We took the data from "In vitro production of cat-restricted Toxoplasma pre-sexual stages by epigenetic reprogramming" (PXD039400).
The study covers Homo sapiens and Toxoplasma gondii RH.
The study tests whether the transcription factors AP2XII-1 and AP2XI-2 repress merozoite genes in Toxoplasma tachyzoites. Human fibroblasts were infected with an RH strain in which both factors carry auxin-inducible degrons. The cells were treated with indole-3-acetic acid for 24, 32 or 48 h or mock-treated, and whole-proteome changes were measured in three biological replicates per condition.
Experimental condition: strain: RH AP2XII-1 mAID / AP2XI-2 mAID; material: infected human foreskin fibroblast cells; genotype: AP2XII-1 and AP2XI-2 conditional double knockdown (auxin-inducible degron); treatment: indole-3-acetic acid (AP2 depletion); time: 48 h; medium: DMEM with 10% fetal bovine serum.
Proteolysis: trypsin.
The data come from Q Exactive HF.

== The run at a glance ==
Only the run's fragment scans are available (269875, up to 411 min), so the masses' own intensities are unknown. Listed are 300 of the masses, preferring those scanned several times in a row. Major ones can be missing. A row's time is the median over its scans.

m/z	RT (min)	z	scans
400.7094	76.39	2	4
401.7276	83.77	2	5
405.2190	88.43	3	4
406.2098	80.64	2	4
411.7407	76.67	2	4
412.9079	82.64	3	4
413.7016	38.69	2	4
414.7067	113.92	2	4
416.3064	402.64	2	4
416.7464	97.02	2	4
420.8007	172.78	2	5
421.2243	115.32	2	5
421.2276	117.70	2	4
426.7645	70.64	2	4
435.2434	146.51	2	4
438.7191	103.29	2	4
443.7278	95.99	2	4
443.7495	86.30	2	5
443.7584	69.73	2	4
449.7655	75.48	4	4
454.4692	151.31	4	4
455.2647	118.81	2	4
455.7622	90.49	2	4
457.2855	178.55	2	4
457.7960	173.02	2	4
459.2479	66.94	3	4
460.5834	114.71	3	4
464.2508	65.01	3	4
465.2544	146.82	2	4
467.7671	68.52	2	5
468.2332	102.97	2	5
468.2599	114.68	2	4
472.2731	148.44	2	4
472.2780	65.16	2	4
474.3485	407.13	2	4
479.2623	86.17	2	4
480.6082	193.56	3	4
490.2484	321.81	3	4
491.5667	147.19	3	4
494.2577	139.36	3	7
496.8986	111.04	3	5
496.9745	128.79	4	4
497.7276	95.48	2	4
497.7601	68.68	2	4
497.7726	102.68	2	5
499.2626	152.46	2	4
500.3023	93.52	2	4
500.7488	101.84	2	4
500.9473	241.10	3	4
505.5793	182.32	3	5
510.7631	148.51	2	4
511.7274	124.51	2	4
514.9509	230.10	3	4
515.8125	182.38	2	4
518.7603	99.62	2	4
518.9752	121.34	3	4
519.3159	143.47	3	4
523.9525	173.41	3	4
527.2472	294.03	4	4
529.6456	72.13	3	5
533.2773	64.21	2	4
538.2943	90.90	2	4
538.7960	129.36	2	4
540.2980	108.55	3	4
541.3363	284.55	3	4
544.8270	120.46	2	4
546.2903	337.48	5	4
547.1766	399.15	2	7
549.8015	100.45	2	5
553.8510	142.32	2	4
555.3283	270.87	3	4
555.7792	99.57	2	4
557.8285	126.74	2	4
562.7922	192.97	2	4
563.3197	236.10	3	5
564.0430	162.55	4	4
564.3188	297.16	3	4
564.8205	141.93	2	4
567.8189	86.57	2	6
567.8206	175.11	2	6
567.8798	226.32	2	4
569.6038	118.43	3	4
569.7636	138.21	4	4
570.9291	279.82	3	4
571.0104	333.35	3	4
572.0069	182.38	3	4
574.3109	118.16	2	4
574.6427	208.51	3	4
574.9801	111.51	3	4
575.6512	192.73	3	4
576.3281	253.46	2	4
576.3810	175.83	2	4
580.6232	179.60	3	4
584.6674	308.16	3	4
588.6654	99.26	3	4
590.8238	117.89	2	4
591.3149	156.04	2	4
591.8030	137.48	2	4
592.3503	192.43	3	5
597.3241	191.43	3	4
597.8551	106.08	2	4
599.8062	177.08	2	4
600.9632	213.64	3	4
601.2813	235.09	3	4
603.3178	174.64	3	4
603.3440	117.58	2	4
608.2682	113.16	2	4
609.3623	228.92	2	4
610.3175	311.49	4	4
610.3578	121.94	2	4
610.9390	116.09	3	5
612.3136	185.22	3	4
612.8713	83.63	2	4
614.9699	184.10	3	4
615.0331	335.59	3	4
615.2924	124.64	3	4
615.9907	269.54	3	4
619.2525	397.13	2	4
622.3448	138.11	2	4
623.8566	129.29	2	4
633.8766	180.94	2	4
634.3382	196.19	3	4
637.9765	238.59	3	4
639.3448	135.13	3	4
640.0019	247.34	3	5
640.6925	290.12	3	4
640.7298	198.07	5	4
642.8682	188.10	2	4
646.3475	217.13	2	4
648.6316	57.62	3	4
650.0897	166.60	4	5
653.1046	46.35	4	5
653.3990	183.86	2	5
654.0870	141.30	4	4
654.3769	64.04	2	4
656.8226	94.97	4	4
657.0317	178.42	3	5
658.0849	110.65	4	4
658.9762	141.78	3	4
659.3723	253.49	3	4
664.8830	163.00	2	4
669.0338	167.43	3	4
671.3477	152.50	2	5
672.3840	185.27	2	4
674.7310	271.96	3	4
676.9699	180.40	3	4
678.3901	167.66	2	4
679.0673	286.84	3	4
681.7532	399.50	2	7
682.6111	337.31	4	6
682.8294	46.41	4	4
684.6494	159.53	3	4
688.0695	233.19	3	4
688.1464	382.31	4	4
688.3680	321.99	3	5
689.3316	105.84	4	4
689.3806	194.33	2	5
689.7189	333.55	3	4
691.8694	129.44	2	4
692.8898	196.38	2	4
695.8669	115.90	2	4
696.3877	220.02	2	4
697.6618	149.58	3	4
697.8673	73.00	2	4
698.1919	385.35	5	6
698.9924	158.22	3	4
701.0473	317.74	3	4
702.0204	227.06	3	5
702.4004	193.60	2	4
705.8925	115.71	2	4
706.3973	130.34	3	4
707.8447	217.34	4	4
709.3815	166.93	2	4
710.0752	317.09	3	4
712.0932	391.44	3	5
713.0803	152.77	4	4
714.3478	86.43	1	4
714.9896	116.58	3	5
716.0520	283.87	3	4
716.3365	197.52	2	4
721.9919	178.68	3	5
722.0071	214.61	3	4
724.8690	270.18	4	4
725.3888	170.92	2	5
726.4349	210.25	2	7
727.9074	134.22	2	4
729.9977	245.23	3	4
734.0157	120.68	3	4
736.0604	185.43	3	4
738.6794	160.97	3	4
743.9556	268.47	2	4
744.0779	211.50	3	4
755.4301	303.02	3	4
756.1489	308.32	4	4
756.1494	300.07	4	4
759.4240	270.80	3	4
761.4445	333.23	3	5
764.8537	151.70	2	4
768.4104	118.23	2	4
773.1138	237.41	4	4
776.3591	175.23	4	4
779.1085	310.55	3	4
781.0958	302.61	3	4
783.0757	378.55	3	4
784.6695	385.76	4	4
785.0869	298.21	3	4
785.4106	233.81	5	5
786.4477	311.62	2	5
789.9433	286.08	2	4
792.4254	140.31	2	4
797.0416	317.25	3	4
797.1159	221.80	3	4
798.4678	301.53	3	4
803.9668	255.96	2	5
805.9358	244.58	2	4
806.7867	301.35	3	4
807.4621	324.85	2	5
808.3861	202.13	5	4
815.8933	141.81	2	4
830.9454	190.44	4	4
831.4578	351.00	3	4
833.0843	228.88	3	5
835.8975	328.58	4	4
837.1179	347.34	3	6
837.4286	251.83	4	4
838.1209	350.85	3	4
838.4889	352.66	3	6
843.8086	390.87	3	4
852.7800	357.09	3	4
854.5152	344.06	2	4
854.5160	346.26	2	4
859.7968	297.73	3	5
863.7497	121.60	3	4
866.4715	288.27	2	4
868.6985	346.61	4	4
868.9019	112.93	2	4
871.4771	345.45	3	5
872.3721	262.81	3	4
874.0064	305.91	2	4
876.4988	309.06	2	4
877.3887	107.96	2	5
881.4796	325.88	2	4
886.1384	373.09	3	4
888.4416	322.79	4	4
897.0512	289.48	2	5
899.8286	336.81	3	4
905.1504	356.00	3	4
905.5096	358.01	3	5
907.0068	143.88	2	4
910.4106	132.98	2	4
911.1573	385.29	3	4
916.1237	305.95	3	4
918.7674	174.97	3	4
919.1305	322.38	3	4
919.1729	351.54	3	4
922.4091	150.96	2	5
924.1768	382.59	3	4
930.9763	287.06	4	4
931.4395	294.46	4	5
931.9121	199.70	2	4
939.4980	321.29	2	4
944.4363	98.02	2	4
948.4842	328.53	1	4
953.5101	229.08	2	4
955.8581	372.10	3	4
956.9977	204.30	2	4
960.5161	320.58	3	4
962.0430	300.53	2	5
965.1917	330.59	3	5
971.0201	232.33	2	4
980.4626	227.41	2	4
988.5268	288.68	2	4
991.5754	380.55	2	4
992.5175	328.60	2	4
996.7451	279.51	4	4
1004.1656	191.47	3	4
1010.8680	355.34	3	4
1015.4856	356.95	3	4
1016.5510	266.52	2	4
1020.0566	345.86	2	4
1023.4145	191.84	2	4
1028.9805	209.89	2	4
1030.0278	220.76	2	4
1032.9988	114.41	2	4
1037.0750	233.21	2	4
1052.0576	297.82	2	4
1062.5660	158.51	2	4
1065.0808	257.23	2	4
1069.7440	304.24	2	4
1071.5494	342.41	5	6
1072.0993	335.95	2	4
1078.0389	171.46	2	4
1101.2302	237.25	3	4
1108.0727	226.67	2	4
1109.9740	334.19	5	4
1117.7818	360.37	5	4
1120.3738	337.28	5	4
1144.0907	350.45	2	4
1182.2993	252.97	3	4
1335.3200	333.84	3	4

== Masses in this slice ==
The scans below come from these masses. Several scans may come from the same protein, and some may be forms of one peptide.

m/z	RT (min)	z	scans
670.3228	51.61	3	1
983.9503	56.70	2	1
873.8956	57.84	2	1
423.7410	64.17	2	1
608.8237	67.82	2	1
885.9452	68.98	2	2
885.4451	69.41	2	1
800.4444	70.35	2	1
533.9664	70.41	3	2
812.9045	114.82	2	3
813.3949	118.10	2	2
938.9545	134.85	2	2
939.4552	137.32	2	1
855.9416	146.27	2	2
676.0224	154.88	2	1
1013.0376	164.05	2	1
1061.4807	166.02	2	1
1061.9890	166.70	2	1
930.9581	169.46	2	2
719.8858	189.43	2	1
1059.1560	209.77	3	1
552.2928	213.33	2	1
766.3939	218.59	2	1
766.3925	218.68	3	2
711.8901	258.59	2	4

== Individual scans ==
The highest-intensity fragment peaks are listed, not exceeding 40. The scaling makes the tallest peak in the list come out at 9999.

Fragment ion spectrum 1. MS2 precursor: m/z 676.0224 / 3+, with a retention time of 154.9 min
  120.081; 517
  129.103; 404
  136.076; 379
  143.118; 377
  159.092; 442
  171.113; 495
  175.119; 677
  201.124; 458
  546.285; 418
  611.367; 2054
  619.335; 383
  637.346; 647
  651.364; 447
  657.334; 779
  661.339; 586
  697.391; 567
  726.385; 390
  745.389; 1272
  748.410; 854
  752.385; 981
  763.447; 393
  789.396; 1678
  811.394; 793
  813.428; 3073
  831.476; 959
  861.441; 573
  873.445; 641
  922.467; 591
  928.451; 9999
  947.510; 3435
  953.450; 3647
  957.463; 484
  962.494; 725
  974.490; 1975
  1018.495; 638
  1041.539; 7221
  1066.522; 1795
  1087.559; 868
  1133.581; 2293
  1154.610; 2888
Likeliest peptide: AVVTDLDGTLLN[Deamidated]SDHLVSR
Reliability: 0.90
Protein: Cof family hydrolase subfamily protein (BN1205_103640, A0A125YMN2, Toxoplasma gondii)
Ions assigned: 928.451 y8, 1041.539 y9, 813.428 y7, 1154.610 y10, 611.367 y5, 175.119 y1, 171.113 b2, 201.124 internal VT, 726.385 y6, 619.335 y11-H2O++, 143.118 a2

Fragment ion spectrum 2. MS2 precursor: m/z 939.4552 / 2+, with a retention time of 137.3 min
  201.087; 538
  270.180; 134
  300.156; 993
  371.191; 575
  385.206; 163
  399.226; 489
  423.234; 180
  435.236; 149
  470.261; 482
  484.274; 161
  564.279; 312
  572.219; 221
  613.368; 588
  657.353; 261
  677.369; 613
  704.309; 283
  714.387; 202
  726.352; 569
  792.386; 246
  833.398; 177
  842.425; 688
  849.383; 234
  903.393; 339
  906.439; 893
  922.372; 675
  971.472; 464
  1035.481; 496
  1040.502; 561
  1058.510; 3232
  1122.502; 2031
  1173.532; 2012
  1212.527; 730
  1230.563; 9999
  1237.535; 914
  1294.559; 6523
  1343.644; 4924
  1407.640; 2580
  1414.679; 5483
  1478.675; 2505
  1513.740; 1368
Likeliest peptide: AEVVALGDSENDLEM[Oxidation]LR with an M+1 precursor
Reliability: 0.99
Protein: Cof family hydrolase subfamily protein (BN1205_103640, A0A125YMN2, Toxoplasma gondii)
Ions assigned: 1230.563 y11-CH4SO, 1294.559 y11, 1414.679 y13-CH4SO, 1343.644 y12-CH4SO, 1058.510 y9-CH4SO, 1407.640 y12, 1478.675 y13, 1122.502 y9, 1173.532 y10-CH4SO, 1513.740 y14-CH4SO, 300.156 b3, 1237.535 y10, 906.439 y7, 842.425 b9, 677.369 y5, 613.368 y5-CH4SO, 201.087 b2, 1035.481 y8, 399.226 b4, 470.261 b5, 971.472 b10, 564.279 y4, 792.386 y6, 435.236 y3, 270.180 internal VVA

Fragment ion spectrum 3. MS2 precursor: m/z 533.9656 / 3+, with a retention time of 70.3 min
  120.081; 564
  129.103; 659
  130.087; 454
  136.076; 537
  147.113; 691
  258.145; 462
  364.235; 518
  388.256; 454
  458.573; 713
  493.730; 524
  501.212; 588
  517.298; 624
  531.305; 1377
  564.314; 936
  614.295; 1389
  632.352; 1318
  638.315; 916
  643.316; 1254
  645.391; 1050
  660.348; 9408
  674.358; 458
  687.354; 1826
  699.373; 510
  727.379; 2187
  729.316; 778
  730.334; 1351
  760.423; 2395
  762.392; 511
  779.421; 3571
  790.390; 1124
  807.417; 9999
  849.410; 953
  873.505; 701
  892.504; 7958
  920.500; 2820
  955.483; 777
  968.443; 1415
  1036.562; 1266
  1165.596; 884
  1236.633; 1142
Likeliest peptide: LLHAEYLDKELQK
Reliability: 0.99
Protein: Cof family hydrolase subfamily protein (BN1205_103640, A0A125YMN2, Toxoplasma gondii)
Ions assigned: 760.423 y6, 727.379 b6, 687.354 y11++, 1036.562 y8, 1236.633 y10, 645.391 y5, 564.314 b5, 1165.596 y9, 955.483 b8, 458.573 y11+++, 873.505 y7, 147.113 y1, 129.103 y1-H2O, 517.298 y4, 501.212 internal HAEY, 136.076 imm(Y), 364.235 b3, 258.145 y2-NH3, 388.256 y3, 130.087 y1-NH3
Probable second peptide in the scan: RVFQEFIK [z=2] - 531.305 b4, 660.348 b5, 807.417 b6, 920.500 b7

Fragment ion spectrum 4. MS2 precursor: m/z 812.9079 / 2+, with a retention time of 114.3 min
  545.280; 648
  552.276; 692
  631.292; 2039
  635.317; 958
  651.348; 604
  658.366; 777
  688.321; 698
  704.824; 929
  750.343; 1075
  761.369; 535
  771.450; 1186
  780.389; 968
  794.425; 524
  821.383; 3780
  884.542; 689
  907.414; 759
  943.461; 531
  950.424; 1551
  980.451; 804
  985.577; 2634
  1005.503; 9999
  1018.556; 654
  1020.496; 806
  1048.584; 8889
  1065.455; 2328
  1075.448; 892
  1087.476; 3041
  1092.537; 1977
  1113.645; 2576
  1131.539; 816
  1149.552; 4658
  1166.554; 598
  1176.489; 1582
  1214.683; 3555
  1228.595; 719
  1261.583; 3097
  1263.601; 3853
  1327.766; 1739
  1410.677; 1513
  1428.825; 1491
Likeliest peptide: LTFNGSPQEVTEFR
Reliability: 0.99
Protein: Cof family hydrolase subfamily protein (BN1205_103640, A0A125YMN2, Toxoplasma gondii)
Ions assigned: 1005.503 y8, 1149.552 y10, 1263.601 y11, 1092.537 y9, 1410.677 y12, 780.389 y6, 1131.539 y10-H2O, 552.276 y4, 651.348 y5

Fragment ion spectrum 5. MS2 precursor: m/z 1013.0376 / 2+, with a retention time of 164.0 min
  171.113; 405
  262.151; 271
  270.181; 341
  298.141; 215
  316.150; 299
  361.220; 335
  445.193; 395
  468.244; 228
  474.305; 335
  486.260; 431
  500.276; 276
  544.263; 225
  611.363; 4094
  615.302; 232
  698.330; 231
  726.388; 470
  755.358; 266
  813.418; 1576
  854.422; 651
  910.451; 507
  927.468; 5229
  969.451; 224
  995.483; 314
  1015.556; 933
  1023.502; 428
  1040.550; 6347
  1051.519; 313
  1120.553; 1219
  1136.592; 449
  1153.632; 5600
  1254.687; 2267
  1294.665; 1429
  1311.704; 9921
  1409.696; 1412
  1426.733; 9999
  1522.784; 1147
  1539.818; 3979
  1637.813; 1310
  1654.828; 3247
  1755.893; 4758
Relative to scan 1, this peptide measures about 0.98 Da lighter. Recurring here: that scan's b2, y5, y6 and y7. Moved by the same mass: scan 1's y8 to 927.468, y9 to 1040.550, y10 to 1153.632.
Likeliest peptide: AVVTDLDGTLLNSDHLVSR
Reliability: 0.99
Protein: Cof family hydrolase subfamily protein (BN1205_103640, A0A125YMN2, Toxoplasma gondii)
Ions assigned: 1426.733 y13, 1311.704 y12, 1040.550 y9, 1153.632 y10, 927.468 y8, 1755.893 y16, 611.363 y5, 1539.818 y14, 1654.828 y15, 1254.687 y11, 813.418 y7, 1294.665 y12-NH3, 1409.696 y13-NH3, 1637.813 y15-NH3, 1522.784 y14-NH3, 854.422 b9-H2O, 726.388 y6, 486.260 b5, 171.113 b2, 445.193 internal TDLD, 270.181 b3, 361.220 y3, 474.305 y4, 316.150 internal VTD, 262.151 y2, 468.244 b5-H2O, 298.141 internal VTD-H2O

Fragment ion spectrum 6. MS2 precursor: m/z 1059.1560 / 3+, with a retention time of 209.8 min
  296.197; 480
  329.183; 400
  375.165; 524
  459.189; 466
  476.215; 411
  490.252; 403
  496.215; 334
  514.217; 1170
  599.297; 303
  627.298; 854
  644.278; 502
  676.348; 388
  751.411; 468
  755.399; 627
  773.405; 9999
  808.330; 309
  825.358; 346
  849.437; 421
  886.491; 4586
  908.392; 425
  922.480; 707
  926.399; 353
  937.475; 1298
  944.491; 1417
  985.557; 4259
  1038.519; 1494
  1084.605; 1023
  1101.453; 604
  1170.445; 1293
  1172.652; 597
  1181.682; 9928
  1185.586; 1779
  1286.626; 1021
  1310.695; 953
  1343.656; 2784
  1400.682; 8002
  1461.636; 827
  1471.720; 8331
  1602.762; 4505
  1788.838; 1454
Likeliest peptide: NPYTWYTKDEYDEC[Carbamidomethyl]EPVVLPSVDDLK
Reliability: 0.99
Protein: Cof family hydrolase subfamily protein (BN1205_103640, A0A125YMN2, Toxoplasma gondii)
Ions assigned: 773.405 y7, 1181.682 y11, 886.491 y8, 985.557 y9, 514.217 internal PSVDD, 627.298 internal PSVDDL, 1461.636 b11, 755.399 y7-H2O, 375.165 b3, 644.278 b5-H2O, 296.197 internal PVV, 459.189 b4-NH3, 908.392 b7-H2O, 476.215 b4, 490.252 y4, 676.348 y6, 926.399 b7, 825.358 b6, 808.330 b6-NH3
Probable second peptide in the scan: SLQWMAGGTFTGEALQYTR [z=2] - 329.183 b3, 751.411 y6, 937.475 y8, 1038.519 y9, 1185.586 y10, 1343.656 y12, 1400.682 y13, 1471.720 y14, 1602.762 y15, 1788.838 y16

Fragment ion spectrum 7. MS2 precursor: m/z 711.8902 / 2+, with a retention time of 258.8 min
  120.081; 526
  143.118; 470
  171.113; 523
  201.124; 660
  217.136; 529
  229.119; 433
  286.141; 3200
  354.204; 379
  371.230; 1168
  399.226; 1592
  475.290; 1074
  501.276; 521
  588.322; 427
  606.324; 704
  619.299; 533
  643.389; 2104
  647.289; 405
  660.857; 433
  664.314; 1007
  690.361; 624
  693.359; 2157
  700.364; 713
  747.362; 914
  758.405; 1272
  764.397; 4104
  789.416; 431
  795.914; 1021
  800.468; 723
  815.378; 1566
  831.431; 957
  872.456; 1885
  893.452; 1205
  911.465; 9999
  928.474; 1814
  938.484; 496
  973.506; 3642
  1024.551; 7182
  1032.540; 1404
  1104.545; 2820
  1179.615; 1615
Likeliest peptide: GLDILFASMNITK
Reliability: 0.99
Protein: Cof family hydrolase subfamily protein (BN1205_103640, A0A125YMN2, Toxoplasma gondii)
Ions assigned: 911.465 y8, 1024.551 y9, 764.397 y7, 286.141 b3, 693.359 y6, 399.226 b4, 893.452 y8-H2O, 371.230 a4, 475.290 y4, 747.362 y7-NH3, 606.324 y5, 201.124 internal LD-CO, 120.081 imm(F), 171.113 b2, 143.118 a2, 229.119 internal LD, 588.322 y5-H2O

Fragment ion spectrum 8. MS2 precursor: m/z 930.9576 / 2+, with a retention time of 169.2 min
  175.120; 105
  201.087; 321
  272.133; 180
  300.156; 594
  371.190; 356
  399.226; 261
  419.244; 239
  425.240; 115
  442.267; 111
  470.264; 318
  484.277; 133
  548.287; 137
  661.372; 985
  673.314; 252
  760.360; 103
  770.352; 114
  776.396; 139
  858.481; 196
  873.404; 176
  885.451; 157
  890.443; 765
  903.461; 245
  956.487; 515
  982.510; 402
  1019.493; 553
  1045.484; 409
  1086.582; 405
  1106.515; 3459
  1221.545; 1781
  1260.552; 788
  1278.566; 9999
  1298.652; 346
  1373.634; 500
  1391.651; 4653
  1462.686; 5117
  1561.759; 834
Likeliest peptide: AEVVALGDSENDLEMLR
Reliability: 0.99
Protein: Cof family hydrolase subfamily protein (BN1205_103640, A0A125YMN2, Toxoplasma gondii)
Ions assigned: 1278.566 y11, 1462.686 y13, 1391.651 y12, 1106.515 y9, 1221.545 y10, 661.372 y5, 1561.759 y14, 1260.552 y11-H2O, 890.443 y7, 300.156 b3, 1019.493 y8, 1373.634 y12-H2O, 201.087 b2, 470.264 b5, 399.226 b4, 419.244 y3, 776.396 y6, 548.287 y4, 442.267 a5, 175.120 y1

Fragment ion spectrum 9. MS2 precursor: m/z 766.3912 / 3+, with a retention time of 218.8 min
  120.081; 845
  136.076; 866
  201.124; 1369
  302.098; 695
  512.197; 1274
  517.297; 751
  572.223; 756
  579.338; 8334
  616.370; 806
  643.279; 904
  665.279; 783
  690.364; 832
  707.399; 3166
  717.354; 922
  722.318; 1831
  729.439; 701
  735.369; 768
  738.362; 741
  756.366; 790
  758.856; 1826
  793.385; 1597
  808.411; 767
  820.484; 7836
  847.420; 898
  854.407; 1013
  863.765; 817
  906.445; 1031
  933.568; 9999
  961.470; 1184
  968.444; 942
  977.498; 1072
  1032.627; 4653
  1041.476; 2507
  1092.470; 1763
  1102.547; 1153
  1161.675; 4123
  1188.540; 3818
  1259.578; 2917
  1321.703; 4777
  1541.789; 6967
Likeliest peptide: EVEGDLLGYC[Carbamidomethyl]EVILQPHLGR
Reliability: 0.90
Protein: Acetyltransferase domain-containing protein (BN1205_103473, V4ZH81, Toxoplasma gondii)
Ions assigned: 933.568 y8, 579.338 y5, 820.484 y7, 1541.789 y13, 1321.703 y11, 1032.627 y9, 1161.675 y10, 707.399 y6, 201.124 a2, 512.197 b5-H2O, 968.444 b17-NH3++, 136.076 imm(Y), 690.364 y6-NH3, 756.366 b7, 738.362 b7-H2O, 302.098 internal EGD

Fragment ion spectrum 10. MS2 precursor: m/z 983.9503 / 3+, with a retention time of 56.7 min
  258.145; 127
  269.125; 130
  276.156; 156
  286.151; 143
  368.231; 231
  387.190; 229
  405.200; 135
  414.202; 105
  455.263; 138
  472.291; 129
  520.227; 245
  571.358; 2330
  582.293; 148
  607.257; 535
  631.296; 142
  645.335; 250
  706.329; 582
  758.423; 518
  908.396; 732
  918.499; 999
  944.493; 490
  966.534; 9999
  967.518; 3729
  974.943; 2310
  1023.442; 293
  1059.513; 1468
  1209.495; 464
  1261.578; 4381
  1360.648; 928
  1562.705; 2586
Likeliest peptide: no confident match
Some peaks fit a peptide that may have been co-isolated: ERPYVLGEDSDVSDEEK [z=2] - 276.156 y2, 286.151 b2, 405.200 y3, 520.227 y4, 607.257 y5, 645.335 b5, 706.329 y6, 758.423 b6, 1059.513 b9, 1261.578 b11, 1562.705 b14

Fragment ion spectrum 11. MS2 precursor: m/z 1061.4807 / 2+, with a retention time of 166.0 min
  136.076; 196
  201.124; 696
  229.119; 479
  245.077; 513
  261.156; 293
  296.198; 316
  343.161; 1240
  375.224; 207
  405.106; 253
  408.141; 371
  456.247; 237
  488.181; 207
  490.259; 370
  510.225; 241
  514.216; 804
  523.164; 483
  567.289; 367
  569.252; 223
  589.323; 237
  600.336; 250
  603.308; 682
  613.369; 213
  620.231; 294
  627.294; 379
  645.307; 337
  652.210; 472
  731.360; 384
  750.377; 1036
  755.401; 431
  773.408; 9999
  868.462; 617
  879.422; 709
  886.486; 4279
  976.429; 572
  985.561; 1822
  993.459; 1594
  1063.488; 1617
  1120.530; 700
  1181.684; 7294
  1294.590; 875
Against scan 6, the neutral mass is about 1053.50 Da lighter. Shared peaks include that scan's y4, y7, y8, y9 and y11. Moved by the same mass: that scan's b11 to 408.141 (b3 here).
Likeliest peptide: DEYDEC[Carbamidomethyl]EPVVLPSVDDLK
Reliability: 0.99
Protein: Cof family hydrolase subfamily protein (BN1205_103640, A0A125YMN2, Toxoplasma gondii)
Ions assigned: 773.408 y7, 1181.684 y11, 886.486 y8, 985.561 y9, 514.216 internal PSVDD, 201.124 internal DL-CO, 868.462 y8-H2O, 245.077 b2, 523.164 b4, 229.119 internal DL, 652.210 b5, 755.401 y7-H2O, 408.141 b3, 490.259 y4, 296.198 internal PVV, 405.106 internal DEC[Carbamidomethyl], 589.323 y5, 375.224 y3, 136.076 imm(Y)

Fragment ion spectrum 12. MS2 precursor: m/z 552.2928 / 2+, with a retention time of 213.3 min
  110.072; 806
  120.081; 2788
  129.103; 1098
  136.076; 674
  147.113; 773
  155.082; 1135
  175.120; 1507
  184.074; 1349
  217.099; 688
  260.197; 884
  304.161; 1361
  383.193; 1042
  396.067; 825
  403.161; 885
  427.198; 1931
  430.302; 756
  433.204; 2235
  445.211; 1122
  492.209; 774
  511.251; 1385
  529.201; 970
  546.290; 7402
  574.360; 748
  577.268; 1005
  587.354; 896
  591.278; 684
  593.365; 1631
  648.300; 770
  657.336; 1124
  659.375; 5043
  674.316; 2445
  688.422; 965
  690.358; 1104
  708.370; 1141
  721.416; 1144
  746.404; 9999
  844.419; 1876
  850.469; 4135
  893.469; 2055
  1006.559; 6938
Likeliest peptide: [Gln->pyro-Glu]-QVFSLLEER
Reliability: 0.99
Protein: Cof family hydrolase subfamily protein (BN1205_103640, A0A125YMN2, Toxoplasma gondii)
Ions assigned: 746.404 y6, 546.290 y4, 659.375 y5, 120.081 imm(F), 433.204 y3, 893.469 y7, 427.198 b4-H2O, 175.120 y1, 304.161 y2, 445.211 b4

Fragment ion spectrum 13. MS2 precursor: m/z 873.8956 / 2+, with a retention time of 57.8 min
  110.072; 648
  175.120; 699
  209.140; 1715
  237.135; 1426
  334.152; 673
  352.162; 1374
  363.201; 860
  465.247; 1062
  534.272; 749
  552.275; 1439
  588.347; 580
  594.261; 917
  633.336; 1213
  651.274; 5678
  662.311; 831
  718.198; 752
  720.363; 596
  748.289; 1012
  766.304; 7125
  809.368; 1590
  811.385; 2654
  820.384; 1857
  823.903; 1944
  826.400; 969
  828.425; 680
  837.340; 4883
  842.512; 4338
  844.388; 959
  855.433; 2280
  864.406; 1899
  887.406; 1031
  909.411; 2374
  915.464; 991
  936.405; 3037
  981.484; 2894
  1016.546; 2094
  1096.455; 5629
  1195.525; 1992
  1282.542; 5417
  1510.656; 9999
Likeliest peptide: HVDLSVC[Carbamidomethyl]VAN[Deamidated]GC[Carbamidomethyl]ESAK
Reliability: 0.99
Protein: Cof family hydrolase subfamily protein (BN1205_103640, A0A125YMN2, Toxoplasma gondii)
Ions assigned: 1510.656 y14, 766.304 y7, 651.274 y6, 1096.455 y10, 1282.542 y12, 837.340 y8, 936.405 y9, 981.484 b9, 811.385 b7, 1195.525 y11, 209.140 a2, 552.275 b5, 237.135 b2, 352.162 b3, 633.336 b6-H2O, 465.247 b4, 748.289 y7-H2O, 594.261 y5, 534.272 b5-H2O, 334.152 b3-H2O, 110.072 imm(H)

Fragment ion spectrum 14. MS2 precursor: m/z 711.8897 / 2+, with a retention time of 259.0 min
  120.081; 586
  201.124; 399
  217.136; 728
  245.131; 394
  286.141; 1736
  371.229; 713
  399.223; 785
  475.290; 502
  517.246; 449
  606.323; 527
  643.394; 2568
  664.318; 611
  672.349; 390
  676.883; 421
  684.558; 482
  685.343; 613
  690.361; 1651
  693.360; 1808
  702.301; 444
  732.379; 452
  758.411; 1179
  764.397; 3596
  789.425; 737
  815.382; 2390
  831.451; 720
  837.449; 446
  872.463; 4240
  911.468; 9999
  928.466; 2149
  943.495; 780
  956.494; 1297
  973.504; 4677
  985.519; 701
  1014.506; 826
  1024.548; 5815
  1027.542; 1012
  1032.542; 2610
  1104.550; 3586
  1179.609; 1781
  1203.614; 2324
Same precursor as scan 7 and at about the same time. The peaks in common include scan 7's b3, b4, y4, y5, y6, y7, y8 and y9.
Likeliest peptide: GLDILFASMNITK
Reliability: 0.99
Protein: Cof family hydrolase subfamily protein (BN1205_103640, A0A125YMN2, Toxoplasma gondii)
Ions assigned: 911.468 y8, 1024.548 y9, 764.397 y7, 693.360 y6, 286.141 b3, 399.223 b4, 371.229 a4, 120.081 imm(F), 606.323 y5, 475.290 y4

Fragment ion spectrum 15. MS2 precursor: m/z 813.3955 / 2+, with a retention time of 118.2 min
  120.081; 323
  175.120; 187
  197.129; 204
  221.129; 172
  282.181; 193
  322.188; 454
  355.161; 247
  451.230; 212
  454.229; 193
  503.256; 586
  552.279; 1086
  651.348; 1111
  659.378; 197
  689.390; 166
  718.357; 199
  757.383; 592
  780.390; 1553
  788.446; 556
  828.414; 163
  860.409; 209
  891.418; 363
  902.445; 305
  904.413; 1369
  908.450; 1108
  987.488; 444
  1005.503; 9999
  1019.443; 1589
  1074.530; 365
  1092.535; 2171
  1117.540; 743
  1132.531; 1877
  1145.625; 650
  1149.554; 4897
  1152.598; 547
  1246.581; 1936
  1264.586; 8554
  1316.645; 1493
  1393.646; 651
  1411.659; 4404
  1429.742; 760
Compared with scan 4, this peptide measures about 0.98 Da heavier. Shared peaks include that scan's y4, y5, y6, y8, y9 and y10. Shifted by that mass: scan 4's y11 to 1264.586, y12 to 1411.659.
Likeliest peptide: LTFN[Deamidated]GSPQEVTEFR
Reliability: 0.99
Protein: Cof family hydrolase subfamily protein (BN1205_103640, A0A125YMN2, Toxoplasma gondii)
Ions assigned: 1005.503 y8, 1264.586 y11, 1149.554 y10, 1411.659 y12, 1092.535 y9, 1246.581 y11-H2O, 1132.531 y10-NH3, 780.390 y6, 651.348 y5, 908.450 y7, 552.279 y4, 1393.646 y12-H2O, 503.256 y8++, 322.188 y2, 987.488 y8-H2O, 891.418 y7-NH3, 120.081 imm(F), 355.161 internal PQE, 451.230 y3, 197.129 b2-H2O, 454.229 internal PQEV, 175.120 y1

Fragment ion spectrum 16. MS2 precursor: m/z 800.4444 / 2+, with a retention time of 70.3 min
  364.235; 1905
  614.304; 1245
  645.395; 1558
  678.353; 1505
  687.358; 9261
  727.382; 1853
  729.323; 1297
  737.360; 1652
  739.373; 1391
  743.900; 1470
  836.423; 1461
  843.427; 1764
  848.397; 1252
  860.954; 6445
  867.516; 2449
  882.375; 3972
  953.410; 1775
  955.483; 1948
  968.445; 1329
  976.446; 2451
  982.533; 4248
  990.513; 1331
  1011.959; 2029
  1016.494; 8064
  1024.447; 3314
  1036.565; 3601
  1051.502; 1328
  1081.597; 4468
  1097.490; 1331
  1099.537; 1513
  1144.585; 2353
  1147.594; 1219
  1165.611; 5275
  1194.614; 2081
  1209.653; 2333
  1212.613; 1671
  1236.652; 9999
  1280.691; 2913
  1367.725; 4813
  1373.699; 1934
Same neutral mass as scan 3, in a different charge state and at about the same time. Shared peaks include that scan's b3, b6, b8, y5, y8, y9, y10 and y11++.
Likeliest peptide: LLHAEYLDKELQK
Reliability: 0.99
Protein: Cof family hydrolase subfamily protein (BN1205_103640, A0A125YMN2, Toxoplasma gondii)
Ions assigned: 1236.652 y10, 687.358 y11++, 1165.611 y9, 1036.565 y8, 1194.614 b10-H2O, 955.483 b8, 1373.699 y11, 364.235 b3, 727.382 b6, 1212.613 b10, 645.395 y5, 678.353 y11-H2O++, 743.900 y12++, 1147.594 y9-H2O

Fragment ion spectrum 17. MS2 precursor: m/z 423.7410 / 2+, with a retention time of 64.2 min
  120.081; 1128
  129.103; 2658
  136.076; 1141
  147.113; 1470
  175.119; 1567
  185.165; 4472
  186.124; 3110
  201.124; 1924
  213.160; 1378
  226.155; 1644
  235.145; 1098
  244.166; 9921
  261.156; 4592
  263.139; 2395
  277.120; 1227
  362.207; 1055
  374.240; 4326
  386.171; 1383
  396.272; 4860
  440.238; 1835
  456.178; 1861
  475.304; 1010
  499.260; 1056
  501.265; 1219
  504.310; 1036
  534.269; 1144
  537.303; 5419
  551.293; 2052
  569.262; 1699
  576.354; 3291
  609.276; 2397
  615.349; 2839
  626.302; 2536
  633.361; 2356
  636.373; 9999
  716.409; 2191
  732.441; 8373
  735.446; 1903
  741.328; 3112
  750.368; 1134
Likeliest peptide: NVEFIPK
Reliability: 0.99
Protein: Cof family hydrolase subfamily protein (BN1205_103640, A0A125YMN2, Toxoplasma gondii)
Ions assigned: 244.166 y2, 732.441 y6, 186.124 a2, 615.349 y5-H2O, 129.103 y1-H2O, 633.361 y5, 226.155 y2-H2O, 147.113 y1, 120.081 imm(F)
Probable second peptide in the scan: KAYMDIDIDGEHAGR [z=4] - 175.119 y1, 440.238 y4, 609.276 b5, 626.302 y6, 741.328 y7

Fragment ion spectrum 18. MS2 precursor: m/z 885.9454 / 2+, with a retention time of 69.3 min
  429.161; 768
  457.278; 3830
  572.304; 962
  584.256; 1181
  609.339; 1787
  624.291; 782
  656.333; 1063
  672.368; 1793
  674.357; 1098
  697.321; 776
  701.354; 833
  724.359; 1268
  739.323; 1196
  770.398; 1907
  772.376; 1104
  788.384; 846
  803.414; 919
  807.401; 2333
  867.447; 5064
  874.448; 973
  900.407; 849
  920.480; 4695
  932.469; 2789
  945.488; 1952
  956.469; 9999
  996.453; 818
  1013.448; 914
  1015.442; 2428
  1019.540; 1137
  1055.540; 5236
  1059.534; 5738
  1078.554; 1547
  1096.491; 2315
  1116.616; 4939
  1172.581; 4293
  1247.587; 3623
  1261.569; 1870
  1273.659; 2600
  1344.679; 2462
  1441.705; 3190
Likeliest peptide: IEEETLVAPSEDPVNK with an M+1 precursor
Reliability: 0.90
Protein: Acetyltransferase domain-containing protein (BN1205_103473, V4ZH81, Toxoplasma gondii)
Ions assigned: 956.469 y9, 1055.540 y10, 867.447 b8-H2O, 457.278 y4, 584.256 b5-H2O, 572.304 y5, 788.384 y7, 701.354 y6, 429.161 internal PSED

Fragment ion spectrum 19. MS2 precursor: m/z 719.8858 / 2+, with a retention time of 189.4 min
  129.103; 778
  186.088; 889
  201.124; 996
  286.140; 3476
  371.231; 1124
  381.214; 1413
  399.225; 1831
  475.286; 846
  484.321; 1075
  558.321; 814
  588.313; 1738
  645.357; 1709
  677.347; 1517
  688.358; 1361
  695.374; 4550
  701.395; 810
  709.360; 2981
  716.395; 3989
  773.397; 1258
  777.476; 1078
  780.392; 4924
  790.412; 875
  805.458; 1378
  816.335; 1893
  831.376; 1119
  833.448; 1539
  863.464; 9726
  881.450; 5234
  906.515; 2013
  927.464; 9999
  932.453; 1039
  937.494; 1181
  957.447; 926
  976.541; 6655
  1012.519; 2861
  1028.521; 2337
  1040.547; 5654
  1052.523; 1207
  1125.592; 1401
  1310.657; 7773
Compared with scan 7, this peptide measures about 15.99 Da heavier. The peaks in common include scan 7's b3, b4 and y4. Shifted by that mass: scan 7's y6 to 709.360, y7 to 780.392, y8 to 927.464, y9 to 1040.547.
Likeliest peptide: GLDILFASM[Oxidation]NITK
Reliability: 0.99
Protein: Cof family hydrolase subfamily protein (BN1205_103640, A0A125YMN2, Toxoplasma gondii)
Ions assigned: 927.464 y8, 863.464 y8-CH4SO, 1040.547 y9, 780.392 y7, 716.395 y7-CH4SO, 286.140 b3, 709.360 y6, 399.225 b4, 645.357 y6-CH4SO, 381.214 b4-H2O, 371.231 a4, 475.286 y4, 129.103 y1-H2O
Probable second peptide in the scan: GGAM[Oxidation]EEEKPANFWSQVFSK [z=3] - 186.088 b3, 695.374 y6, 881.450 y7, 1028.521 y8, 1310.657 y11

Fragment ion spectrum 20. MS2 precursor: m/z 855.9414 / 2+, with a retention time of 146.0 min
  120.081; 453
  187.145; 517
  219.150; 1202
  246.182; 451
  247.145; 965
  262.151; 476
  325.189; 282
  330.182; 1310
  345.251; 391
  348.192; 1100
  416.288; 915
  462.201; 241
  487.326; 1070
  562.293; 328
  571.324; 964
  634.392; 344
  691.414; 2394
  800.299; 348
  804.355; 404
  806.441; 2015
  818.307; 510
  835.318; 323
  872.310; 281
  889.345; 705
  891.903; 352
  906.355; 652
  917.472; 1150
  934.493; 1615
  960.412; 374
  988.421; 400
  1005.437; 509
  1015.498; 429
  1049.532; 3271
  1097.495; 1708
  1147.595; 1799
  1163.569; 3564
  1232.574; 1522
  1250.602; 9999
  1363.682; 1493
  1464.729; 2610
Likeliest peptide: FVTLSNDQDGFAAVVK
Reliability: 0.99
Protein: Cof family hydrolase subfamily protein (BN1205_103640, A0A125YMN2, Toxoplasma gondii)
Ions assigned: 1250.602 y12, 1163.569 y11, 1049.532 y10, 1464.729 y14, 691.414 y7, 806.441 y8, 934.493 y9, 1363.682 y13, 330.182 b3-H2O, 219.150 a2, 917.472 y9-NH3, 348.192 b3, 487.326 y5, 247.145 b2, 416.288 y4, 120.081 imm(F), 246.182 y2, 345.251 y3, 634.392 y6

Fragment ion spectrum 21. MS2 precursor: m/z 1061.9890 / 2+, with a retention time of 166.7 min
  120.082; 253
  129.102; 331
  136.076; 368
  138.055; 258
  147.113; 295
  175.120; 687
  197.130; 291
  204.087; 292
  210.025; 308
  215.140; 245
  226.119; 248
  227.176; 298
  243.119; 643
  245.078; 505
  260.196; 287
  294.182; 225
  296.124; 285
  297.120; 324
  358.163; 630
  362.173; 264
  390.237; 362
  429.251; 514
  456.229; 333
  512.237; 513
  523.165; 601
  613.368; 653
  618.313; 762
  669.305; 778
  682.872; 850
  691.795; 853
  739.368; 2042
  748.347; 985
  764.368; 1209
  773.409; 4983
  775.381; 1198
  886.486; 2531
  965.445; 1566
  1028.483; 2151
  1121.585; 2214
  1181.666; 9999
Likeliest peptide: DEYDEC[Carbamidomethyl]EPVVLPSVDDLK with an M+1 precursor
Reliability: 0.90
Protein: Cof family hydrolase subfamily protein (BN1205_103640, A0A125YMN2, Toxoplasma gondii)
Ions assigned: 1181.666 y11, 773.409 y7, 886.486 y8, 523.165 b4, 245.078 b2, 136.076 imm(Y), 129.102 y1-H2O, 147.113 y1, 197.130 internal PV, 260.196 y2

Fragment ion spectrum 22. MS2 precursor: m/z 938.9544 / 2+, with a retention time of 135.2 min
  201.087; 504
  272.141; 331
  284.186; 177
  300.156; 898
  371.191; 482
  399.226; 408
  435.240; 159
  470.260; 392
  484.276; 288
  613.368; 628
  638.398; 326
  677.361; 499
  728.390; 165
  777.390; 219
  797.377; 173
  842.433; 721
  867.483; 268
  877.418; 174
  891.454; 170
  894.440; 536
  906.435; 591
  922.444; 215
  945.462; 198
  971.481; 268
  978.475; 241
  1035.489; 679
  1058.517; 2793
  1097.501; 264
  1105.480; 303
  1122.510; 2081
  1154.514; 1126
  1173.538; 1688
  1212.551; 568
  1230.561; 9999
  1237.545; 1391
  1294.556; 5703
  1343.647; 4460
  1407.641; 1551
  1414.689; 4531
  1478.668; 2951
Relative to scan 8, this peptide measures about 15.99 Da heavier. The peaks in common include scan 8's b2, b3, b4 and b5. Moved by the same mass: that scan's y3 to 435.240, y5 to 677.361, y7 to 906.435, y8 to 1035.489, y9 to 1122.510.
Likeliest peptide: AEVVALGDSENDLEM[Oxidation]LR
Reliability: 0.99
Protein: Cof family hydrolase subfamily protein (BN1205_103640, A0A125YMN2, Toxoplasma gondii)
Ions assigned: 1230.561 y11-CH4SO, 1294.556 y11, 1414.689 y13-CH4SO, 1343.647 y12-CH4SO, 1478.668 y13, 1058.517 y9-CH4SO, 1122.510 y9, 1173.538 y10-CH4SO, 1407.641 y12, 1237.545 y10, 300.156 b3, 842.433 b9, 1035.489 y8, 613.368 y5-CH4SO, 906.435 y7, 894.440 y16-H2O++, 201.087 b2, 677.361 y5, 399.226 b4, 470.260 b5, 1105.480 y9-NH3, 971.481 b10, 728.390 y6-CH4SO, 435.240 y3

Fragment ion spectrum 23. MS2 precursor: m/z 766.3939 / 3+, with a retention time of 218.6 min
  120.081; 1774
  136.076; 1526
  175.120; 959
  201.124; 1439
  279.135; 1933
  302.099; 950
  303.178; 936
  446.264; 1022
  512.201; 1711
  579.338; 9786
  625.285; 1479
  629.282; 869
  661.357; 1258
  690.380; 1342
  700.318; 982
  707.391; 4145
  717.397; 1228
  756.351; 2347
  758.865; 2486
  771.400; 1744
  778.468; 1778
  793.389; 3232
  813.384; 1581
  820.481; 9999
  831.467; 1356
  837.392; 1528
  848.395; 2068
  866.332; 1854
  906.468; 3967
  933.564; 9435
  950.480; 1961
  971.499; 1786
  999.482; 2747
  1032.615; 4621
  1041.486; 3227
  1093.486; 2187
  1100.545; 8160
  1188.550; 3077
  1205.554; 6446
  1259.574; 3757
Same precursor as scan 9 and at about the same time. Shared peaks include that scan's y5, y6, y7 and y8.
Likeliest peptide: EVEGDLLGYC[Carbamidomethyl]EVILQPHLGR
Reliability: 0.90
Protein: Acetyltransferase domain-containing protein (BN1205_103473, V4ZH81, Toxoplasma gondii)
Ions assigned: 820.481 y7, 579.338 y5, 933.564 y8, 707.391 y6, 771.400 y13++, 512.201 b5-H2O, 136.076 imm(Y), 625.285 b6-H2O, 201.124 a2, 661.357 y11++, 175.120 y1, 302.099 internal EGD

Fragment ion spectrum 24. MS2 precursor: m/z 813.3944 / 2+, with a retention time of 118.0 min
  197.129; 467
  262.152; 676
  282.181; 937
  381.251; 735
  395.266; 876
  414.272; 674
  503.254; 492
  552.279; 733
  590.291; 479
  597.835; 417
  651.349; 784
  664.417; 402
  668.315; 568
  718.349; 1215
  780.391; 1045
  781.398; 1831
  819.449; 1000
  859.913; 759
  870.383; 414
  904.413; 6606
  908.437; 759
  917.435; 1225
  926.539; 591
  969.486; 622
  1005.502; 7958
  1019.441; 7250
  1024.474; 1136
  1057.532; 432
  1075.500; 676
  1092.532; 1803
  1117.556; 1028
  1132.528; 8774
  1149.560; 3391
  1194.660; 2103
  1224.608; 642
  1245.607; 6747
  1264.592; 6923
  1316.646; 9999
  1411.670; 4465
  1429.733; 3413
The same precursor as scan 15 and at about the same time. Shared peaks include scan 15's y6, y7, y8, y8++, y9, y10, y11 and y12.
Likeliest peptide: LTFN[Deamidated]GSPQEVTEFR
Reliability: 0.99
Protein: Cof family hydrolase subfamily protein (BN1205_103640, A0A125YMN2, Toxoplasma gondii)
Ions assigned: 1132.528 y10-NH3, 1005.502 y8, 1264.592 y11, 1411.670 y12, 1149.560 y10, 1092.532 y9, 718.349 b7, 780.391 y6, 651.349 y5, 908.437 y7, 552.279 y4, 1075.500 y9-NH3, 503.254 y8++, 197.129 b2-H2O

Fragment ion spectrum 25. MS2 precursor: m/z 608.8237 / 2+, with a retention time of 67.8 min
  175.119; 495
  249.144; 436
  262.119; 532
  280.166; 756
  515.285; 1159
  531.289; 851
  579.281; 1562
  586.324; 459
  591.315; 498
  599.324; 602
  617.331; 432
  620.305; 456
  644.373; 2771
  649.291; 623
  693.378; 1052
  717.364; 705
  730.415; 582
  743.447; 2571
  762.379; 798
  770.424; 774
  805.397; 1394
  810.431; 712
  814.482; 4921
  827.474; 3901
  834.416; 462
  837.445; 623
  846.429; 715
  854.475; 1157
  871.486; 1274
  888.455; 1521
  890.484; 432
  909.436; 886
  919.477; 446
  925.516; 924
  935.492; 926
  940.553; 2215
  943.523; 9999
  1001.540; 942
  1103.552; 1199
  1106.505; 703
Likeliest peptide: LC[Carbamidomethyl]EAVIQEVR
Reliability: 0.99
Protein: Acetyltransferase domain-containing protein (BN1205_103473, V4ZH81, Toxoplasma gondii)
Ions assigned: 943.523 y8, 814.482 y7, 644.373 y5, 743.447 y6, 1103.552 y9, 925.516 y8-H2O, 531.289 y4, 175.119 y1

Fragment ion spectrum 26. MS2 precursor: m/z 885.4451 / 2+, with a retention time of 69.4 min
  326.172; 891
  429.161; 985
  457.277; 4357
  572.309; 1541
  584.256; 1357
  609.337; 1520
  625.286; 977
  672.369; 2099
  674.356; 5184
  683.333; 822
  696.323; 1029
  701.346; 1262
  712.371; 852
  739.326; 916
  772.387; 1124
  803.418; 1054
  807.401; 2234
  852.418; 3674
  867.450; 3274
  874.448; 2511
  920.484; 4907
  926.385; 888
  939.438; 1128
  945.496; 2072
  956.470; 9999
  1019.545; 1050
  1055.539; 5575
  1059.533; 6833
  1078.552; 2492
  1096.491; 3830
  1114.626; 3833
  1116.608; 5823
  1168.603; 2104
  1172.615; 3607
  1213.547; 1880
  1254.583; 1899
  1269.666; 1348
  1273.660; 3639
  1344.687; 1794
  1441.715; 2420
Likeliest peptide: IEEETLVAPSEDPVNK
Reliability: 0.90
Protein: Acetyltransferase domain-containing protein (BN1205_103473, V4ZH81, Toxoplasma gondii)
Ions assigned: 956.470 y9, 1055.539 y10, 457.277 y4, 867.450 b8-H2O, 572.309 y5, 584.256 b5-H2O, 1269.666 y12, 701.346 y6, 939.438 y9-NH3, 429.161 internal PSED, 625.286 internal PSEDPV, 683.333 y6-H2O

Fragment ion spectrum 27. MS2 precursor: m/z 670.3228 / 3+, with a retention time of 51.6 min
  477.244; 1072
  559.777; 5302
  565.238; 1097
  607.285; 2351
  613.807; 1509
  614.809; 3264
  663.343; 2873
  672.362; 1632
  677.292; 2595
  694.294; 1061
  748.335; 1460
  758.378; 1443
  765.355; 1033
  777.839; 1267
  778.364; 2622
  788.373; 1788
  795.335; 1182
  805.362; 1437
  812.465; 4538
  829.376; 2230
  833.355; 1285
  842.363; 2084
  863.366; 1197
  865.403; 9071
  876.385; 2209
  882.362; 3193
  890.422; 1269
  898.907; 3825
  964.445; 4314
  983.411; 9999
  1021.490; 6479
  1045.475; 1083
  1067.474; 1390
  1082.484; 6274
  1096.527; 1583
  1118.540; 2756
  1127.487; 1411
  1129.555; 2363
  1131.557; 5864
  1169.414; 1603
Likeliest peptide: VIIEGDDGKVTSTETEC[Carbamidomethyl]R
Reliability: 0.99
Protein: Acetyltransferase domain-containing protein (BN1205_103473, V4ZH81, Toxoplasma gondii)
Ions assigned: 983.411 y8, 1082.484 y9, 898.907 y16++, 882.362 y7, 842.363 y15++, 833.355 y15-H2O++, 777.839 y14++, 795.335 y6, 565.238 y4, 694.294 y5

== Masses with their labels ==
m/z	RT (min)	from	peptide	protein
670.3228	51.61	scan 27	VIIEGDDGKVTSTETEC[Carbamidomethyl]R	Acetyltransferase domain-containing protein (V4ZH81)
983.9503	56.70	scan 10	unlabelled	-
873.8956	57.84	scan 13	HVDLSVC[Carbamidomethyl]VAN[Deamidated]GC[Carbamidomethyl]ESAK	Cof family hydrolase subfamily protein (A0A125YMN2)
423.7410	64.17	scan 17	NVEFIPK	Cof family hydrolase subfamily protein (A0A125YMN2)
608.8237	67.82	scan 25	LC[Carbamidomethyl]EAVIQEVR	Acetyltransferase domain-containing protein (V4ZH81)
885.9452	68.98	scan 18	IEEETLVAPSEDPVNK with an M+1 precursor	Acetyltransferase domain-containing protein (V4ZH81)
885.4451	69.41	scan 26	IEEETLVAPSEDPVNK	Acetyltransferase domain-containing protein (V4ZH81)
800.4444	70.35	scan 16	LLHAEYLDKELQK	Cof family hydrolase subfamily protein (A0A125YMN2)
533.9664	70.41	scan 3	LLHAEYLDKELQK	Cof family hydrolase subfamily protein (A0A125YMN2)
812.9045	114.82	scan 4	LTFNGSPQEVTEFR	Cof family hydrolase subfamily protein (A0A125YMN2)
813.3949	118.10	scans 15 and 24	LTFN[Deamidated]GSPQEVTEFR	Cof family hydrolase subfamily protein (A0A125YMN2)
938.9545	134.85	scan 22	AEVVALGDSENDLEM[Oxidation]LR	Cof family hydrolase subfamily protein (A0A125YMN2)
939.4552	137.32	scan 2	AEVVALGDSENDLEM[Oxidation]LR with an M+1 precursor	Cof family hydrolase subfamily protein (A0A125YMN2)
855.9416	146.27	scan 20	FVTLSNDQDGFAAVVK	Cof family hydrolase subfamily protein (A0A125YMN2)
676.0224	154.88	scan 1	AVVTDLDGTLLN[Deamidated]SDHLVSR	Cof family hydrolase subfamily protein (A0A125YMN2)
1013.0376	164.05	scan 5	AVVTDLDGTLLNSDHLVSR	Cof family hydrolase subfamily protein (A0A125YMN2)
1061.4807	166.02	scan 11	DEYDEC[Carbamidomethyl]EPVVLPSVDDLK	Cof family hydrolase subfamily protein (A0A125YMN2)
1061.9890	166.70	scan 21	DEYDEC[Carbamidomethyl]EPVVLPSVDDLK with an M+1 precursor	Cof family hydrolase subfamily protein (A0A125YMN2)
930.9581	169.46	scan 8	AEVVALGDSENDLEMLR	Cof family hydrolase subfamily protein (A0A125YMN2)
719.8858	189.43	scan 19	GLDILFASM[Oxidation]NITK	Cof family hydrolase subfamily protein (A0A125YMN2)
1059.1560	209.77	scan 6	NPYTWYTKDEYDEC[Carbamidomethyl]EPVVLPSVDDLK	Cof family hydrolase subfamily protein (A0A125YMN2)
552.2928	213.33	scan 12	[Gln->pyro-Glu]-QVFSLLEER	Cof family hydrolase subfamily protein (A0A125YMN2)
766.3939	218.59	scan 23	EVEGDLLGYC[Carbamidomethyl]EVILQPHLGR	Acetyltransferase domain-containing protein (V4ZH81)
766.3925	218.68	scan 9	EVEGDLLGYC[Carbamidomethyl]EVILQPHLGR	Acetyltransferase domain-containing protein (V4ZH81)
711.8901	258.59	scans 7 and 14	GLDILFASMNITK	Cof family hydrolase subfamily protein (A0A125YMN2)

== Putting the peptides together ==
- Scans 1, 2, 3, 4, 5, 6, 7, 8, 11, 12, 13, 14, 15, 16, 17, 19, 20, 21, 22 and 24: 11 peptides of Cof family hydrolase subfamily protein (BN1205_103640, A0A125YMN2, Toxoplasma gondii). These scans cover residues 91-109, 171-192, 212-237, 244-257, 278-284, 291-336 and 341-356 of its 374 residues.
- Scans 9, 18, 23, 25, 26 and 27: 4 peptides of Acetyltransferase domain-containing protein (BN1205_103473, V4ZH81, Toxoplasma gondii). These scans cover residues 56-71, 77-94, 425-444 and 468-477 of its 516 residues.